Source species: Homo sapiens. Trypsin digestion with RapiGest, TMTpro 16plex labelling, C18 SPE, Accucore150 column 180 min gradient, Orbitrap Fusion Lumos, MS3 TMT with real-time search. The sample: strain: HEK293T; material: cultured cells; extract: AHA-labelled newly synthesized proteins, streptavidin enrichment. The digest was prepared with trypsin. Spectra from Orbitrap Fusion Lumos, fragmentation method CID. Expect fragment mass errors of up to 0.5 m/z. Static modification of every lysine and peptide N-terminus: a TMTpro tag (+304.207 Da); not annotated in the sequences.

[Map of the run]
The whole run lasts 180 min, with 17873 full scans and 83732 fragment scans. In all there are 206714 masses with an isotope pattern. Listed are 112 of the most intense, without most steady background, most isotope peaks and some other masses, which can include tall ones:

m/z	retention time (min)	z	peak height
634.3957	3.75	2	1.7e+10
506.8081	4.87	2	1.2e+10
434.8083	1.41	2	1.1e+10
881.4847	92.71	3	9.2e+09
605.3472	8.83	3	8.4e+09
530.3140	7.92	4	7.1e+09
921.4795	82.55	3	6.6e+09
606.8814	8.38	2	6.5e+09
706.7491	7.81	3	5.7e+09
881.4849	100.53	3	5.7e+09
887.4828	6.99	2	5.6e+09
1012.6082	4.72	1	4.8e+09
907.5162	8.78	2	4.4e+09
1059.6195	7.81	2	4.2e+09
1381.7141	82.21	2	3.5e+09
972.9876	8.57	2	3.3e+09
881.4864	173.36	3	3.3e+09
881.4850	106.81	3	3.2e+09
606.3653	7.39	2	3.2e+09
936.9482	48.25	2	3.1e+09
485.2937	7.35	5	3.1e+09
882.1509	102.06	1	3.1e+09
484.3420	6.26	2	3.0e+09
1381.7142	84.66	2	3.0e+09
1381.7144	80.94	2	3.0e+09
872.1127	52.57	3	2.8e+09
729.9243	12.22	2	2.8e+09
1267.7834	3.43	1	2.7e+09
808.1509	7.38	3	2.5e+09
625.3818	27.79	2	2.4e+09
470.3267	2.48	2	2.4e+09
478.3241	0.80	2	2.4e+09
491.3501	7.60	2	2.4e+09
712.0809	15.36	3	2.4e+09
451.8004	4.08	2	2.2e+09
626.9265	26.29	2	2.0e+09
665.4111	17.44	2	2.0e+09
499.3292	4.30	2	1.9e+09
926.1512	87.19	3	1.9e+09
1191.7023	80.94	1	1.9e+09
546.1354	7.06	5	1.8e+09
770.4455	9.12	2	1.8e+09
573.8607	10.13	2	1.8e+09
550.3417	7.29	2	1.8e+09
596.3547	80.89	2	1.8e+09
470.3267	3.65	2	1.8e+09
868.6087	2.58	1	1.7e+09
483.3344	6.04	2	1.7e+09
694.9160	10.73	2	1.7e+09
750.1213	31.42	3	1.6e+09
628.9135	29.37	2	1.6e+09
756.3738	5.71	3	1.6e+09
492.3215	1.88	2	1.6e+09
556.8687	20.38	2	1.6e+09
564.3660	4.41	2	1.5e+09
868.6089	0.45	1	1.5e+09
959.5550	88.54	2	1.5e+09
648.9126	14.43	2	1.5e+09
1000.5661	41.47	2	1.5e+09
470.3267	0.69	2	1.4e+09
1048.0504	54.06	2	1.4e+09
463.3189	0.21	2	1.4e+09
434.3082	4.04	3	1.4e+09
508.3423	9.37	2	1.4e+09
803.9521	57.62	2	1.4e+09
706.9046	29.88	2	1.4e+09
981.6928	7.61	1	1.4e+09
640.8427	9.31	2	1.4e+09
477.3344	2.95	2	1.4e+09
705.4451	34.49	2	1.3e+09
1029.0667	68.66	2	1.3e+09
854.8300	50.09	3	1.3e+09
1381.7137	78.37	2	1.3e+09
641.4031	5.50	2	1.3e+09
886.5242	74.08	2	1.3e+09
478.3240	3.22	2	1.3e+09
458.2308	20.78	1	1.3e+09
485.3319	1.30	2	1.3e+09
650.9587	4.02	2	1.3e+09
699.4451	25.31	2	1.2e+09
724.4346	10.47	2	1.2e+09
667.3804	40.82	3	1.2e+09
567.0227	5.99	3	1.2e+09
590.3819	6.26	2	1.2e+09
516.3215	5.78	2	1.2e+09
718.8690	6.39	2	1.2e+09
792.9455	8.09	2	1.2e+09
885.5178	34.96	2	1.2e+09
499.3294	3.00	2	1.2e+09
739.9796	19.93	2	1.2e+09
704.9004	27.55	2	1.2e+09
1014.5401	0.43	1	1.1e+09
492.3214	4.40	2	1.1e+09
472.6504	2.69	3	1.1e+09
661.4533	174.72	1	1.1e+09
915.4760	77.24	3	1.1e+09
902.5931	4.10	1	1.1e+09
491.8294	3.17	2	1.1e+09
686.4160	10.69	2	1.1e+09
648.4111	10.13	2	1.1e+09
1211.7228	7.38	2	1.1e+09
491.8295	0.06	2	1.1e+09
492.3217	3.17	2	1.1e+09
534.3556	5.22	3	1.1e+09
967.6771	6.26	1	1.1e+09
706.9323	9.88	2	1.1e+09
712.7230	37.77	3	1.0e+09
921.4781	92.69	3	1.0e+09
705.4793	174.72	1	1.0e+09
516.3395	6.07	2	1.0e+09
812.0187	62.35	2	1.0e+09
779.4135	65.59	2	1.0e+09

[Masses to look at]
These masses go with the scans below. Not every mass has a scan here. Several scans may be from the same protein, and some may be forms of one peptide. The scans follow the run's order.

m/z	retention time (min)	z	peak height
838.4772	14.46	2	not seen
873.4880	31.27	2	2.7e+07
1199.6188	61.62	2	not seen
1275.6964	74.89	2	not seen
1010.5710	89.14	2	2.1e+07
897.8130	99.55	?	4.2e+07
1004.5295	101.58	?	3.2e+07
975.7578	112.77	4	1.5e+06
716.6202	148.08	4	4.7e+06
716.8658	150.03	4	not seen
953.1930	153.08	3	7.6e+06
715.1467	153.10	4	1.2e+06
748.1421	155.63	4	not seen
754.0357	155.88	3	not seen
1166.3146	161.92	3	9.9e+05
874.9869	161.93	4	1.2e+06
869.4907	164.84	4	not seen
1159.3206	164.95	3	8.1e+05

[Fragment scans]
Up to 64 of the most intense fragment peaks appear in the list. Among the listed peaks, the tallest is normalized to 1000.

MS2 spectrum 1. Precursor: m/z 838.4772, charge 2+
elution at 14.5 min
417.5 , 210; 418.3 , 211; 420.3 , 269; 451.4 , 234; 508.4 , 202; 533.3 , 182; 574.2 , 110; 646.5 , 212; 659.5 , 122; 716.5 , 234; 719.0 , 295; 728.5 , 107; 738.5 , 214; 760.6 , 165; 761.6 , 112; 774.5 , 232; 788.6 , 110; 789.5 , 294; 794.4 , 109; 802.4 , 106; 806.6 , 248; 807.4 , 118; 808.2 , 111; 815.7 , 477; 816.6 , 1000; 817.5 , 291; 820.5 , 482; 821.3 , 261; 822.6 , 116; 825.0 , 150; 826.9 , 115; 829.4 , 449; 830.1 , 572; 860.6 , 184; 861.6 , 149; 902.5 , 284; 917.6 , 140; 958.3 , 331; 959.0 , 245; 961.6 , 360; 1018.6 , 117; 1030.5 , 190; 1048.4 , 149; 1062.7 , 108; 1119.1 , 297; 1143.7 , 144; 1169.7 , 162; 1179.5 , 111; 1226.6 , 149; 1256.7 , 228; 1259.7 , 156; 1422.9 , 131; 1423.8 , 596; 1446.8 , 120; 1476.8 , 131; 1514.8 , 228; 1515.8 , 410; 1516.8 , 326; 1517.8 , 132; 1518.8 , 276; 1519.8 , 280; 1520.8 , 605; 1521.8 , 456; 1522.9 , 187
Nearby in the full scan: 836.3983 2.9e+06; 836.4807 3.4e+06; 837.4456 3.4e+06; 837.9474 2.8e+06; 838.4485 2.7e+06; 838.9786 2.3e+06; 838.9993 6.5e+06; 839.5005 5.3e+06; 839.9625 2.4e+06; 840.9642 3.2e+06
Suggested sequence: DLLQSSYNK, probability 99%
Source protein: Small ribosomal subunit protein mS29 (DAP3, P51398)
Fragment annotation: 815.7 [y4+], 829.4 [precursor-H2O++], 902.5 [y5+], 420.3 [b1+], 451.4 [y1+], 774.5 [b4+], 1256.7 [y8+], 646.5 [b3+], 1030.5 [y6+], 533.3 [b2+], 1143.7 [y7+], 728.5 [y3+]

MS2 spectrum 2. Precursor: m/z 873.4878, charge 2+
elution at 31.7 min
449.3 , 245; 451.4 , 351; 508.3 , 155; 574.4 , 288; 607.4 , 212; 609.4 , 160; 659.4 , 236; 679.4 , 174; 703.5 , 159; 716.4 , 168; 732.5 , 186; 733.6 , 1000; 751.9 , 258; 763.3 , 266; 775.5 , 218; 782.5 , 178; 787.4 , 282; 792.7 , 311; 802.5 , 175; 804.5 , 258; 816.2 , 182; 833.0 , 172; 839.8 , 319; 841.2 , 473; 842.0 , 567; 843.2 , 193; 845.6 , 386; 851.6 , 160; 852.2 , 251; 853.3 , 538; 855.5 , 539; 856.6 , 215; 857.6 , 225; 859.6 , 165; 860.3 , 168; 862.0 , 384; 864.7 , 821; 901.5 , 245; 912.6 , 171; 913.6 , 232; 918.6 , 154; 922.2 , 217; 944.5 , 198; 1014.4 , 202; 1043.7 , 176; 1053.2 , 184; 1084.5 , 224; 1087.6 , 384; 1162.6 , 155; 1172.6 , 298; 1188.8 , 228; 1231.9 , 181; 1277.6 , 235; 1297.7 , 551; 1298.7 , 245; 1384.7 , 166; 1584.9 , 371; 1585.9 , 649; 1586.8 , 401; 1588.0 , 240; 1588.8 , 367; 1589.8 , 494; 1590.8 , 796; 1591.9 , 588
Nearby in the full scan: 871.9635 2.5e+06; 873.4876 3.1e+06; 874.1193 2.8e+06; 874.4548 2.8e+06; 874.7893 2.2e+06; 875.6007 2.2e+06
Suggested sequence: GSPLGEVVEQGITR, probability 99%
Source protein: Small ribosomal subunit protein mS29 (DAP3, P51398)
Fragment annotation: 864.7 [precursor-H2O++], 1297.7 [y12+], 845.6 [b6+], 1087.6 [y10+], 451.4 [y8++], 1172.6 [b9+], 574.4 [y5+], 901.5 [y8+], 1298.7 [y12+ isotope], 449.3 [b2+], 659.4 [b4+], 944.5 [b7+], 1043.7 [b8+], 802.5 [y7+], 716.4 [b5+], 1384.7 [y13+], 703.5 [y6+]

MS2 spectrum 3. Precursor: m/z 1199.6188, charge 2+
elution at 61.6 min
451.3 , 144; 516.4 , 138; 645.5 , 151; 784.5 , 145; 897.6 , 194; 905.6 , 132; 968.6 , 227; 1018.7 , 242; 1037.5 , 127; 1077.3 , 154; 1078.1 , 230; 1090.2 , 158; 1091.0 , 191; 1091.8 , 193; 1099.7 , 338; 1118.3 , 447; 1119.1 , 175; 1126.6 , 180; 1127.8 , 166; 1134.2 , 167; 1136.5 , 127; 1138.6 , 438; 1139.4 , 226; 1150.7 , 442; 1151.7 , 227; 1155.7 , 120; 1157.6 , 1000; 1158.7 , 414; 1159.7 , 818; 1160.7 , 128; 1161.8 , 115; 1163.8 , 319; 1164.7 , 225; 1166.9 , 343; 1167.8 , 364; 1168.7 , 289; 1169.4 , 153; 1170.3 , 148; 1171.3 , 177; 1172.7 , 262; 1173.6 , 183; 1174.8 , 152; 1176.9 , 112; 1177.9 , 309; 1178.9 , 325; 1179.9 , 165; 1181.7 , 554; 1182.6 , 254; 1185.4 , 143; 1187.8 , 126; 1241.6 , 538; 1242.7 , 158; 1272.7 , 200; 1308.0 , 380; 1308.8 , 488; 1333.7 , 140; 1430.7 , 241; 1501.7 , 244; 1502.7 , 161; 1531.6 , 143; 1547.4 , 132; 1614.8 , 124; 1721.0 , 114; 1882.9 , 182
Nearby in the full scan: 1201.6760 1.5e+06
Suggested sequence: ATGSYIAGTN(deam)GNSNGLVPMLR, probability 85%; alternatively something else, probability 15%
Source protein: Ribonucleoside-diphosphate reductase large subunit (RRM1, P23921)
Fragment annotation: 1157.6 [y11+], 1241.6 [b10+], 1158.7 [y11+ isotope], 1501.7 [y15+], 1430.7 [y14+], 968.6 [b7+], 1272.7 [y12+], 897.6 [b6+], 1882.9 [b17+], 1126.6 [b9+], 1502.7 [y15+ isotope], 1242.7 [b10+ isotope], 784.5 [b5+], 516.4 [y4+ or b3-H2O+], 1614.8 [y16+]

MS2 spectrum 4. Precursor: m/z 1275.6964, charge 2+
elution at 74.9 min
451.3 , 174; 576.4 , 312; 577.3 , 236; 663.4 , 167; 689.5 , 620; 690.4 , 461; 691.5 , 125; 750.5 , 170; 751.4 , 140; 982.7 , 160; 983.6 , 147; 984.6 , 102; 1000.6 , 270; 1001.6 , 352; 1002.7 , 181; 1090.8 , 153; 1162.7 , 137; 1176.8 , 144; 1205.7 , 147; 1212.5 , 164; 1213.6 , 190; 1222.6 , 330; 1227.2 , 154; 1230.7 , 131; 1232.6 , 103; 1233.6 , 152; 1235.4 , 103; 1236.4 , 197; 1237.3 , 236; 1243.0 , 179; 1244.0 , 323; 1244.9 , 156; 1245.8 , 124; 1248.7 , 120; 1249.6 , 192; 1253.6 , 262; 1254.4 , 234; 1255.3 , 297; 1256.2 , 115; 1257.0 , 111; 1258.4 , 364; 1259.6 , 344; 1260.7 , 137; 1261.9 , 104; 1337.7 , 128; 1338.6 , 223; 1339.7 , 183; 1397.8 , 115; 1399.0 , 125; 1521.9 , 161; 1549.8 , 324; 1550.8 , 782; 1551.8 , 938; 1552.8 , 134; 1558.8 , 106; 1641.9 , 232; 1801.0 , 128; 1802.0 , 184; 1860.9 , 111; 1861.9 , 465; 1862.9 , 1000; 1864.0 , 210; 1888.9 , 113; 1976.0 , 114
Suggested sequence: SALLPTIPDTEDEISPDK isolated at M+1, probability 90%
Source protein: Protein cereblon (CRBN, Q96SW2)
Fragment annotation: 689.5 [b4+], 1549.8 [y11+], 576.4 [b3+], 1000.6 [b7+], 451.3 [y1+], 750.5 [y4+], 663.4 [y3+], 982.7 [b7-H2O+], 1337.7 [y9+], 1860.9 [y14+]

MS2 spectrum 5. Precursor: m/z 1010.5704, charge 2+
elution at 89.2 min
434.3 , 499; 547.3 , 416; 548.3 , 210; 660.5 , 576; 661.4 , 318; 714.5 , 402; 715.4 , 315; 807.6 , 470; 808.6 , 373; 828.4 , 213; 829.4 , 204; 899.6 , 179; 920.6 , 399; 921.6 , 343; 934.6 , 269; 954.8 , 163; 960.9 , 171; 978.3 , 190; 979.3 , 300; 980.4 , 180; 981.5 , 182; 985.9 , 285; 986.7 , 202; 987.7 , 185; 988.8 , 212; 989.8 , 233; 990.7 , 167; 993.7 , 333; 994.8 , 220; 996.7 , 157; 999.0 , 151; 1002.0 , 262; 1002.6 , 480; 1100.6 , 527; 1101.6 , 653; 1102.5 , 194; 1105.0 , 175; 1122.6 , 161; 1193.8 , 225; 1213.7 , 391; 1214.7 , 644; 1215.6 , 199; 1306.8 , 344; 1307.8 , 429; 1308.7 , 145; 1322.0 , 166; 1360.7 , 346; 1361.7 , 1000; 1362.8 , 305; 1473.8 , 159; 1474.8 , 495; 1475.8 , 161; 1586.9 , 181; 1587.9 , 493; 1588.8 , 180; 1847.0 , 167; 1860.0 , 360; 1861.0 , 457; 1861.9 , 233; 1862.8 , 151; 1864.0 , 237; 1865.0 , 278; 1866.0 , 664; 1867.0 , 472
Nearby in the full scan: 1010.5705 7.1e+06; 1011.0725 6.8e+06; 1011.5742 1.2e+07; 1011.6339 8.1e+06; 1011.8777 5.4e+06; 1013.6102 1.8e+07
Suggested sequence: ELLFLSNANPSLLER, probability 99%
Source protein: Small ribosomal subunit protein mS29 (DAP3, P51398)
Fragment annotation: 660.5 [b3+], 1100.6 [y10+], 434.3 [b1+], 807.6 [b4+], 547.3 [b2+], 714.5 [y6+], 920.6 [b5+], 1213.7 [y11+], 1360.7 [y12+], 1306.8 [b9+], 661.4 [b3+ isotope], 828.4 [y7+], 1586.9 [y14+], 899.6 [y8+], 1473.8 [y13+]

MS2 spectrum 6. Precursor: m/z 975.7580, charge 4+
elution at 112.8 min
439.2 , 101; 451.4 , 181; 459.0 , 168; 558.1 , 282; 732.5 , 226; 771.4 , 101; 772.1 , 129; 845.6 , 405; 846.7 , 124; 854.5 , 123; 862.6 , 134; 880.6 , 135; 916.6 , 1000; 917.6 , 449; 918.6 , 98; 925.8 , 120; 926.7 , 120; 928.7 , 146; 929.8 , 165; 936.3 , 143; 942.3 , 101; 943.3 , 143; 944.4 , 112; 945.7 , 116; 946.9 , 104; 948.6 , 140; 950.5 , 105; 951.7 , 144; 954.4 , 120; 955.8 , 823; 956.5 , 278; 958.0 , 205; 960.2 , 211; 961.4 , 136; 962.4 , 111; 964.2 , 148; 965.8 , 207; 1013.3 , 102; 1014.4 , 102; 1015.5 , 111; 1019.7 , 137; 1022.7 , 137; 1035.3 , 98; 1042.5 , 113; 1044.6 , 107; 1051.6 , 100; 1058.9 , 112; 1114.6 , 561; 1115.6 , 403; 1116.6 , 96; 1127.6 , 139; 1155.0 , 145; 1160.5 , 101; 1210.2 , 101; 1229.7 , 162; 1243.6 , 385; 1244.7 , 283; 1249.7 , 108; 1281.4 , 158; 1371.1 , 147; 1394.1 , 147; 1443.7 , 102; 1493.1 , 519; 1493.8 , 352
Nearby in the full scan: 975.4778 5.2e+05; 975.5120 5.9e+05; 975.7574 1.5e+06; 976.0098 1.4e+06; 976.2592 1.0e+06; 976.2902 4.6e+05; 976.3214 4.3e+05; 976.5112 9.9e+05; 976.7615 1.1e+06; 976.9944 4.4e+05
Suggested sequence: NSLLIAPM(ox)PTASTAQILGNNESIEPYTSNIYTR, probability 90%
Source protein: Ribonucleoside-diphosphate reductase large subunit (RRM1, P23921)
Fragment annotation: 916.6 [b6+], 1114.6 [y9+], 1493.1 [y27++], 917.6 [b6+ isotope], 845.6 [b5+], 1115.6 [y9+ isotope], 1243.6 [y10+], 1244.7 [y10+ isotope], 558.1 [y9++], 732.5 [b4+], 965.8 [b16++], 929.8 [y16++], 1394.1 [b24++], 846.7 [b5+ isotope], 854.5 [y7+], 1042.5 [y18++], 1443.7 [y12+], 1013.3 [b17-H2O++], 439.2 [y3+]

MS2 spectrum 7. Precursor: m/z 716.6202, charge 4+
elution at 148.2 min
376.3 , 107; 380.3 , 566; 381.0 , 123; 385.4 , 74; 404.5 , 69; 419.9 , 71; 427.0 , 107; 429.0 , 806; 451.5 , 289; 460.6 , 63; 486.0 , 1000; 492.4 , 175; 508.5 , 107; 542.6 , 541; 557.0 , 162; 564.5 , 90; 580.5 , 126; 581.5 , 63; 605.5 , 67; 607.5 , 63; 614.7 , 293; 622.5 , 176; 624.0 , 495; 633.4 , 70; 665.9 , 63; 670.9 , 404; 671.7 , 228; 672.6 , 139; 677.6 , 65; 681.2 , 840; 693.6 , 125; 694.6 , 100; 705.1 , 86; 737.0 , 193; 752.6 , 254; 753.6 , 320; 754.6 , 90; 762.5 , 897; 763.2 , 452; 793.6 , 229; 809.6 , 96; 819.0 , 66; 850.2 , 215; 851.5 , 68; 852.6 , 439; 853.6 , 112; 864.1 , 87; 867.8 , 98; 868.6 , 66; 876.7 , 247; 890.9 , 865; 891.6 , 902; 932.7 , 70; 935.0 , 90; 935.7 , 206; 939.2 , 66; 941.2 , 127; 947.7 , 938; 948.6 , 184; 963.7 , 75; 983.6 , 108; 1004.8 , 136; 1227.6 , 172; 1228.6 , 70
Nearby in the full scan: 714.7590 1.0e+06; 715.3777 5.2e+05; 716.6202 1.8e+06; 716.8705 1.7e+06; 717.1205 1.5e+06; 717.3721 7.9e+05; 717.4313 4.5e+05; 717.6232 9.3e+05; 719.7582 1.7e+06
Suggested sequence: VFSDVMEDLYNYINPHNGK, probability 99%
Source protein: Ribonucleoside-diphosphate reductase large subunit (RRM1, P23921)
Fragment annotation: 486.0 [y6++], 947.7 [b13++], 762.5 [y10++], 890.9 [b12++], 681.2 [y9++], 429.0 [y5++], 380.3 [y4++], 542.6 [y7++], 624.0 [y8++], 852.6 [b5+], 670.9 [b9++], 753.6 [b4+], 451.5 [y1+], 752.6 [b10++], 876.7 [y12++], 622.5 [y3+], 1227.6 [b8+], 1004.8 [b14++], 941.2 [y13++], 853.6 [b5+ isotope], 983.6 [b6+], 508.5 [y2+], 427.0 [b5++], 376.3 [a1+], 809.6 [b11++], 754.6 [b4+ isotope], 1228.6 [b8+ isotope], 404.5 [b1+], 605.5 [y3-NH3+], 819.0 [y11++]

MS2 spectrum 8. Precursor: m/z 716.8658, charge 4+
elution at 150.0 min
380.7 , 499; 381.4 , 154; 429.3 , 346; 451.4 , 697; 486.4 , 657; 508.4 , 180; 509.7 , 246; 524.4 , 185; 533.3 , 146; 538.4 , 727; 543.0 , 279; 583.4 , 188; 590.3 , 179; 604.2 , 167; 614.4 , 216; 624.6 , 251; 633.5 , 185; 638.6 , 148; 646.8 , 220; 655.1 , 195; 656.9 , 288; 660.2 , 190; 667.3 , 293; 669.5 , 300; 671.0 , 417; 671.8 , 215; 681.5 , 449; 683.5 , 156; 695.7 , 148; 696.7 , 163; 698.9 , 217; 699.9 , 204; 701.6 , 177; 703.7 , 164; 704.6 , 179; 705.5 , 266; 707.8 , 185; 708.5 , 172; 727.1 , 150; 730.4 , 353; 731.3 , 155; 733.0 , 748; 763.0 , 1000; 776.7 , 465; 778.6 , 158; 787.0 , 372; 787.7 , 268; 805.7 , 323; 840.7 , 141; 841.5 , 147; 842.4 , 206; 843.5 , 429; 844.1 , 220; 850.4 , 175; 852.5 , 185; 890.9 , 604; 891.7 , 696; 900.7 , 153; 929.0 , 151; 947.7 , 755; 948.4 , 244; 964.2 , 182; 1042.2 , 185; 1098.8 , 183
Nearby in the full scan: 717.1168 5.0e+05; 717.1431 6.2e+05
Against scan 7, this peptide measures about 0.98 Da heavier. Recurring here: that scan's b13++, y1+, y2+, y4++, y5++, y6++, y7++ and y9++.
Suggested sequence: VFSDVMEDLYNYINPHN(deam)GK, probability 95%
Source protein: Ribonucleoside-diphosphate reductase large subunit (RRM1, P23921)
Fragment annotation: 763.0 [y10++], 947.7 [b13++], 451.4 [y1+], 486.4 [y6++], 890.9 [b12++], 380.7 [y4++], 681.5 [y9++], 671.0 [b9++], 429.3 [y5++], 543.0 [y7++], 624.6 [y8++], 852.5 [b5+], 508.4 [y2+], 638.6 [b3+], 533.3 [b2-H2O+]

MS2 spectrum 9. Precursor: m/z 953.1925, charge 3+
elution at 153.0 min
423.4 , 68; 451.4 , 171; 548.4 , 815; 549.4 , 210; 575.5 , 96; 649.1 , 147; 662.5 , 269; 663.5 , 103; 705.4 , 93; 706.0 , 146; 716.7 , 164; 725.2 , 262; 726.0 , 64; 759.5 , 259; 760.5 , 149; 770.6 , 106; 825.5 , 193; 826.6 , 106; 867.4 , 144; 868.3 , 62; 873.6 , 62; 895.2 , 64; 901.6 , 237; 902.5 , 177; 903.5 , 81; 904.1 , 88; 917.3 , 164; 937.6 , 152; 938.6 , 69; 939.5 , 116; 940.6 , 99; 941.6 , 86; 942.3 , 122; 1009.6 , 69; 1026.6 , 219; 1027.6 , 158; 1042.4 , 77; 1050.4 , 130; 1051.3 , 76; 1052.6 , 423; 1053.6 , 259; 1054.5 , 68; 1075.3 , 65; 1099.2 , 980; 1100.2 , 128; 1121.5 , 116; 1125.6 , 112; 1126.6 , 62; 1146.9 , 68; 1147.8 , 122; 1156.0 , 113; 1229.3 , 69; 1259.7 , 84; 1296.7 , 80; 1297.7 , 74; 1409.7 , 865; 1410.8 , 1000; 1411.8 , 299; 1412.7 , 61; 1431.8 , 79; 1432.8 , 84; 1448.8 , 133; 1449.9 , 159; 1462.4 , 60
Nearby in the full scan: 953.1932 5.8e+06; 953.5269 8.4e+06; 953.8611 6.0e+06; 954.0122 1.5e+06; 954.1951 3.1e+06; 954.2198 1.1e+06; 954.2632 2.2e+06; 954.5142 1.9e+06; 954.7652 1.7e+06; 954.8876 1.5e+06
Suggested sequence: EGFDALDPFIPILVSNYNPK, probability 99%
Source protein: Small ribosomal subunit protein mS29 (DAP3, P51398)
Fragment annotation: 1409.7 [b10+], 548.4 [y2+], 1052.6 [b7+], 662.5 [y3+], 725.2 [y10++], 1053.6 [b7+ isotope], 1026.6 [y6+], 549.4 [y2+ isotope], 825.5 [y4+], 451.4 [y1+], 1027.6 [y6+ isotope], 937.6 [b6+], 1448.8 [y10+], 939.5 [y5+], 1156.0 [b18++], 1125.6 [y7+], 826.6 [y4+ isotope], 663.5 [y3+ isotope], 575.5 [b8++], 705.4 [b10++], 1432.8 [y10-NH3+ isotope], 1296.7 [b9+], 1431.8 [y10-NH3+], 1297.7 [b9+ isotope], 938.6 [b6+ isotope], 1009.6 [y6-NH3+], 1146.9 [b18-H2O++], 1126.6 [y7+ isotope]

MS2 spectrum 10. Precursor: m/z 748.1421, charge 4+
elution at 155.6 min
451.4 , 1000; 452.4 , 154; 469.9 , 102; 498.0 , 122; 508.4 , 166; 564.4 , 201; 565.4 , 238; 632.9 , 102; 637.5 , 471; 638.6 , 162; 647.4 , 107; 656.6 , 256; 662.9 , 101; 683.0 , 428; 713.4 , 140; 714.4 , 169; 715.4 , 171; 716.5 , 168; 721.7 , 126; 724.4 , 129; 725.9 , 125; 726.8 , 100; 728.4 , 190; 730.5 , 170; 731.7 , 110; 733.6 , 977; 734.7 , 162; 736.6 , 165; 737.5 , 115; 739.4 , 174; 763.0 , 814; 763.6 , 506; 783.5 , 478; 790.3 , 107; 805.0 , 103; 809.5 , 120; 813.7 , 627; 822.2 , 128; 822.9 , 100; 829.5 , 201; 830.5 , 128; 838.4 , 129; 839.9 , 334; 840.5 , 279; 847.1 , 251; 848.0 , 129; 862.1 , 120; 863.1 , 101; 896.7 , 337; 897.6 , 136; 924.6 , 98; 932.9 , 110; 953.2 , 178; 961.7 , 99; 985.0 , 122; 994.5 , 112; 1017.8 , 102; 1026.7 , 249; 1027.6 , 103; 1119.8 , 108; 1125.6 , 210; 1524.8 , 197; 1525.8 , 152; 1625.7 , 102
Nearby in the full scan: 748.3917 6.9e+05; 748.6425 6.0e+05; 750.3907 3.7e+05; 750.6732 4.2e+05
Suggested sequence: GILQYDMWNVTPTDLWDWK, probability 99%
Source protein: Ribonucleoside-diphosphate reductase large subunit (RRM1, P23921)
Fragment annotation: 451.4 [y1+], 733.6 [y9++], 763.0 [b10++], 813.7 [b11++], 637.5 [y2+], 683.0 [y8++], 839.9 [y11++], 1026.7 [b15++], 1125.6 [b7+], 1524.8 [b10+], 638.6 [y2+ isotope], 452.4 [y1+ isotope], 1525.8 [b10+ isotope], 713.4 [b9++], 862.1 [b12++], 994.5 [b6+], 1119.8 [b16++], 469.9 [y4++], 1625.7 [b11+]

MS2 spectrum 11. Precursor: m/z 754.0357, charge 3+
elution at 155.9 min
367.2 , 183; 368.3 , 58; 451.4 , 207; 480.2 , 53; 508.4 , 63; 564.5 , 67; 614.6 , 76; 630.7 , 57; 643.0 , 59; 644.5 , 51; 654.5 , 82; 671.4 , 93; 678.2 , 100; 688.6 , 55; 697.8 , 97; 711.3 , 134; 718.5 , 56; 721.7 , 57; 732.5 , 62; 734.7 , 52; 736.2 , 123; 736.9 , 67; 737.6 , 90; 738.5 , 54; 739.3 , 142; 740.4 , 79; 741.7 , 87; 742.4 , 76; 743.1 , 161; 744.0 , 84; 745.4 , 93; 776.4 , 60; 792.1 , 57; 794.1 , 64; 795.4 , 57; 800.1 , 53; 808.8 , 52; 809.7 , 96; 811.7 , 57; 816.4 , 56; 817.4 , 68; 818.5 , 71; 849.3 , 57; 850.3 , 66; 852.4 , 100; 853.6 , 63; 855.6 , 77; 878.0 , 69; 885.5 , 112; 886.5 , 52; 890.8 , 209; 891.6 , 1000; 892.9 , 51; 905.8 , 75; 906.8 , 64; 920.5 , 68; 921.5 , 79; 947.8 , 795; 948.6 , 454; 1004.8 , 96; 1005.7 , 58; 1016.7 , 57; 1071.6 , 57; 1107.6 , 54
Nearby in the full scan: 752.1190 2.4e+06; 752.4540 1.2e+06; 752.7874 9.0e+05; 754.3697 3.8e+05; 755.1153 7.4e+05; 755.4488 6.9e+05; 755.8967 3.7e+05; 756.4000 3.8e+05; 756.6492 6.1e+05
Relative to scan 7, this peptide measures about 603.37 Da lighter. Shared peaks include that scan's b5+, b11++, b12++, b13++ and b14++.
Suggested sequence: VFSDVMEDLYNYINPH, probability 85%; alternatively something else, probability 15%
Source protein: Ribonucleoside-diphosphate reductase large subunit (RRM1, P23921)
Fragment annotation: 947.8 [b13++], 890.8 [b12++], 367.2 [y3+], 739.3 [y6-H2O+], 852.4 [b5+], 809.7 [b11++], 1004.8 [b14++], 745.4 [y12-H2O++], 740.4 [y6-H2O+ isotope], 853.6 [b5+ isotope], 368.3 [y3+ isotope], 480.2 [y4+]

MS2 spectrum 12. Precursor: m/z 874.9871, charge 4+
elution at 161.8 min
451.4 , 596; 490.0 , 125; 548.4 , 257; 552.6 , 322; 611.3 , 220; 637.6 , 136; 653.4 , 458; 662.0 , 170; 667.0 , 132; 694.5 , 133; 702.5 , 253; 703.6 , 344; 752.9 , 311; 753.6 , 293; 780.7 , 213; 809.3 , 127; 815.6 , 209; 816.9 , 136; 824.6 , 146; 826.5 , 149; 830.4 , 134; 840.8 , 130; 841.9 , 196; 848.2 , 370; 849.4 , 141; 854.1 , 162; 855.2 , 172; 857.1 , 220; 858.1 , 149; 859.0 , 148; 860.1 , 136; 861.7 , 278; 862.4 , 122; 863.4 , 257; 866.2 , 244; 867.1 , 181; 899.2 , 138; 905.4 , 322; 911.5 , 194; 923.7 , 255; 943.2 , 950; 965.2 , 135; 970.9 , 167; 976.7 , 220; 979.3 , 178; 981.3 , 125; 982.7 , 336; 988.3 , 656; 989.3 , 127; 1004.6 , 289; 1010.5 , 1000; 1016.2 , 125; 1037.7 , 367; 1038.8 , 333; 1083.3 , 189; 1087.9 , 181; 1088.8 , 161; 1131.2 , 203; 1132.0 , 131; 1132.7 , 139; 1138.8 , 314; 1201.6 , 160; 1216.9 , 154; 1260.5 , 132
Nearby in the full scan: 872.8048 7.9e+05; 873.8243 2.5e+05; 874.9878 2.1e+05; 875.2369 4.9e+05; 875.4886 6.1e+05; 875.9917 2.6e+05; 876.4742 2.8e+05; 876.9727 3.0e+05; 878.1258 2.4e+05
Suggested sequence: VIQGLYSGVTTVELDTLAAETAATLTTK and a sodium ion in place of a proton (+21.982 Da), position not fixed by the fragments, probability 90%
Source protein: Ribonucleoside-diphosphate reductase large subunit (RRM1, P23921)
Fragment annotation: 988.3 [y16++], 451.4 [y1+], 653.4 [y3+], 1037.7 [y17++], 552.6 [y2+], 1138.8 [y19++], 923.7 [y15++], 702.5 [b4+], 815.6 [b5+], 1083.3 [b18++], 1216.9 [y21++], 1260.5 [y22++]

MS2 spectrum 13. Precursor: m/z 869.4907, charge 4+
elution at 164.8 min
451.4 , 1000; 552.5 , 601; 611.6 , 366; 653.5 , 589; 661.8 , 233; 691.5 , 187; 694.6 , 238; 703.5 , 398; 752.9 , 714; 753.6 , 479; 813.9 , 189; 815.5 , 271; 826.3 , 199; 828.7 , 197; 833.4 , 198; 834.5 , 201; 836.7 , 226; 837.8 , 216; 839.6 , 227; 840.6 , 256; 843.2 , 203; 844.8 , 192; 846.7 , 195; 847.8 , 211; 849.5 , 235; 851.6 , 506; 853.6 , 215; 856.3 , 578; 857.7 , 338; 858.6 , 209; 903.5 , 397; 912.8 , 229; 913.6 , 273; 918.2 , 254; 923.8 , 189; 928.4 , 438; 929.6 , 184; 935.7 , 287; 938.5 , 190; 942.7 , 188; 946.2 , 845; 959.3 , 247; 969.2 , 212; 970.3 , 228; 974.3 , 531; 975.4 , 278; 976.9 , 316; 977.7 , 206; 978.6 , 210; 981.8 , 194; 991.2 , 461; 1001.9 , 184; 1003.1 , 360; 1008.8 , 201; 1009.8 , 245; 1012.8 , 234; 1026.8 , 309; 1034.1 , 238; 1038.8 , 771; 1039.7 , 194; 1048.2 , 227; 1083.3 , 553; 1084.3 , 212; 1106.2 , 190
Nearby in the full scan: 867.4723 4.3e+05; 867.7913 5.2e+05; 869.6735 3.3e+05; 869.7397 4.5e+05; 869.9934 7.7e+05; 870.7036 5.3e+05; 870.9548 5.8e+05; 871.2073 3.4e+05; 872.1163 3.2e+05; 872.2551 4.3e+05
Compared with scan 12, this peptide measures about 21.99 Da lighter. Recurring here: scan 12's b5+, b18++, y1+, y2+ and y3+. Moved by the same mass, divided by the ion's charge: scan 12's y15++ to 912.8, y16++ to 976.9, y17++ to 1026.8.
Suggested sequence: VIQGLYSGVTTVELDTLAAETAATLTTK, probability 90%
Source protein: Ribonucleoside-diphosphate reductase large subunit (RRM1, P23921)
Fragment annotation: 451.4 [y1+], 1038.8 [b17-H2O++], 552.5 [y2+], 653.5 [y3+], 856.3 [y14++], 1083.3 [b18++], 991.2 [b16++], 976.9 [y16++], 1026.8 [y17++], 815.5 [b5+], 1009.8 [y7+], 912.8 [y15++], 978.6 [b6+], 938.5 [y6+]

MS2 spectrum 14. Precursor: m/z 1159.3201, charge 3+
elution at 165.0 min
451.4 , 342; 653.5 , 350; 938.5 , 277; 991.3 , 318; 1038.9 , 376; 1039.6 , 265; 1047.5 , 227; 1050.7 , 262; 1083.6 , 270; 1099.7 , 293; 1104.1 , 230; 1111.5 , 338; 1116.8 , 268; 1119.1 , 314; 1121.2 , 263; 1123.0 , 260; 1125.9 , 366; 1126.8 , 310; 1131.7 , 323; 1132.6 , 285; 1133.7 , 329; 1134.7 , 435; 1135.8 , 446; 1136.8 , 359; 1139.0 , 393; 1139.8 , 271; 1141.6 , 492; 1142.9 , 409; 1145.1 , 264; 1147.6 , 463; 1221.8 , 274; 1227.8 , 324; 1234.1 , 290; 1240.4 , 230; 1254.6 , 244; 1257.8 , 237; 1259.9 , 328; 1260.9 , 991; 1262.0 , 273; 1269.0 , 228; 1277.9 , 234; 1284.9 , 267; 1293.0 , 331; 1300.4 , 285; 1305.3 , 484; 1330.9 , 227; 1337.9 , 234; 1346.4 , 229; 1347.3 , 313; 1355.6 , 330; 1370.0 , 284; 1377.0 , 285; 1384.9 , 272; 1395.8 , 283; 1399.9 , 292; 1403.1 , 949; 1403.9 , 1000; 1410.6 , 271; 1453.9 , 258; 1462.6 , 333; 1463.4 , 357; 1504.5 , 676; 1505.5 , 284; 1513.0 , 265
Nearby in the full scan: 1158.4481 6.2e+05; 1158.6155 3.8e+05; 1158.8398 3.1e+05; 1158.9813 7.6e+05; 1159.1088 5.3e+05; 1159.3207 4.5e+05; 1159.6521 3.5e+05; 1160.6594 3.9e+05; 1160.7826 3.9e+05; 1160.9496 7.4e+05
Suggested sequence: VIQGLYSGVTTVELDTLAAETAATLTTK isolated at M+1, probability 55%; alternatively VIQ(deam)GLYSGVTTVELDTLAAETAATLTTK, probability 5%; alternatively something else, probability 40%
The 1 Da shift has two readings: isotope or deamidation.
Source protein: Ribonucleoside-diphosphate reductase large subunit (RRM1, P23921), if the peptide is right
Fragment annotation (top candidate): 653.5 [y3+], 451.4 [y1+], 1462.6 [b26++], 1355.6 [b24++], 991.3 [b16++], 1119.1 [b19++], 1234.1 [b21++], 1395.8 [a11+], 938.5 [y6+], 1221.8 [b9+], 1083.6 [b18++], 1513.0 [b27++], 1240.4 [y22-H2O++], 1346.4 [b24-H2O++], 1269.0 [b22++], 1047.5 [b17++ or b7-H2O+], 1330.9 [y23++]

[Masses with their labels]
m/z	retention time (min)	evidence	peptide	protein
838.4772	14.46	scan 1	DLLQSSYNK	DAP3
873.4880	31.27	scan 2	GSPLGEVVEQGITR	DAP3
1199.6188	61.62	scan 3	ATGSYIAGTN(deam)GNSNGLVPMLR	RRM1
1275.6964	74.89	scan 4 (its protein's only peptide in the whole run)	SALLPTIPDTEDEISPDK isolated at M+1	CRBN (rests on one peptide)
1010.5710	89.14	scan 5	ELLFLSNANPSLLER	DAP3
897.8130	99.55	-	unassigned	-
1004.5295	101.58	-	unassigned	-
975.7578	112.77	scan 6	NSLLIAPM(ox)PTASTAQILGNNESIEPYTSNIYTR	RRM1
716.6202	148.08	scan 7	VFSDVMEDLYNYINPHNGK	RRM1
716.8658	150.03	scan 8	VFSDVMEDLYNYINPHN(deam)GK	RRM1
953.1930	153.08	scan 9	EGFDALDPFIPILVSNYNPK	DAP3
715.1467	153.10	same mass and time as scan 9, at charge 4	EGFDALDPFIPILVSNYNPK	DAP3
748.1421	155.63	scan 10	GILQYDMWNVTPTDLWDWK	RRM1
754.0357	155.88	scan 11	VFSDVMEDLYNYINPH	RRM1
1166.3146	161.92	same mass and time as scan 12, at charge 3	VIQGLYSGVTTVELDTLAAETAATLTTK with a sodium ion in place of a proton (+21.982 Da) (unlocalised)	RRM1
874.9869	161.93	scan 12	VIQGLYSGVTTVELDTLAAETAATLTTK with a sodium ion in place of a proton (+21.982 Da); the site is not settled	RRM1
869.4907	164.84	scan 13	VIQGLYSGVTTVELDTLAAETAATLTTK	RRM1
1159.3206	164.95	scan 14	VIQGLYSGVTTVELDTLAAETAATLTTK isolated at M+1 (uncertain)	RRM1, if the peptide is right

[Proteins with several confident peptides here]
- Scans 1, 2, 5 and 9: 4 peptides of Small ribosomal subunit protein mS29 (DAP3, P51398). These scans cover residues 167-175, 219-232, 332-351 and 379-393 of its 398 residues.
- Scans 3, 6, 7, 8, 10, 11, 12 and 13: 6 peptides of Ribonucleoside-diphosphate reductase large subunit (RRM1, P23921). These scans cover residues 43-70, 93-111, 257-277, 564-582 and 595-627 of its 792 residues. Scan 14 may belong here too.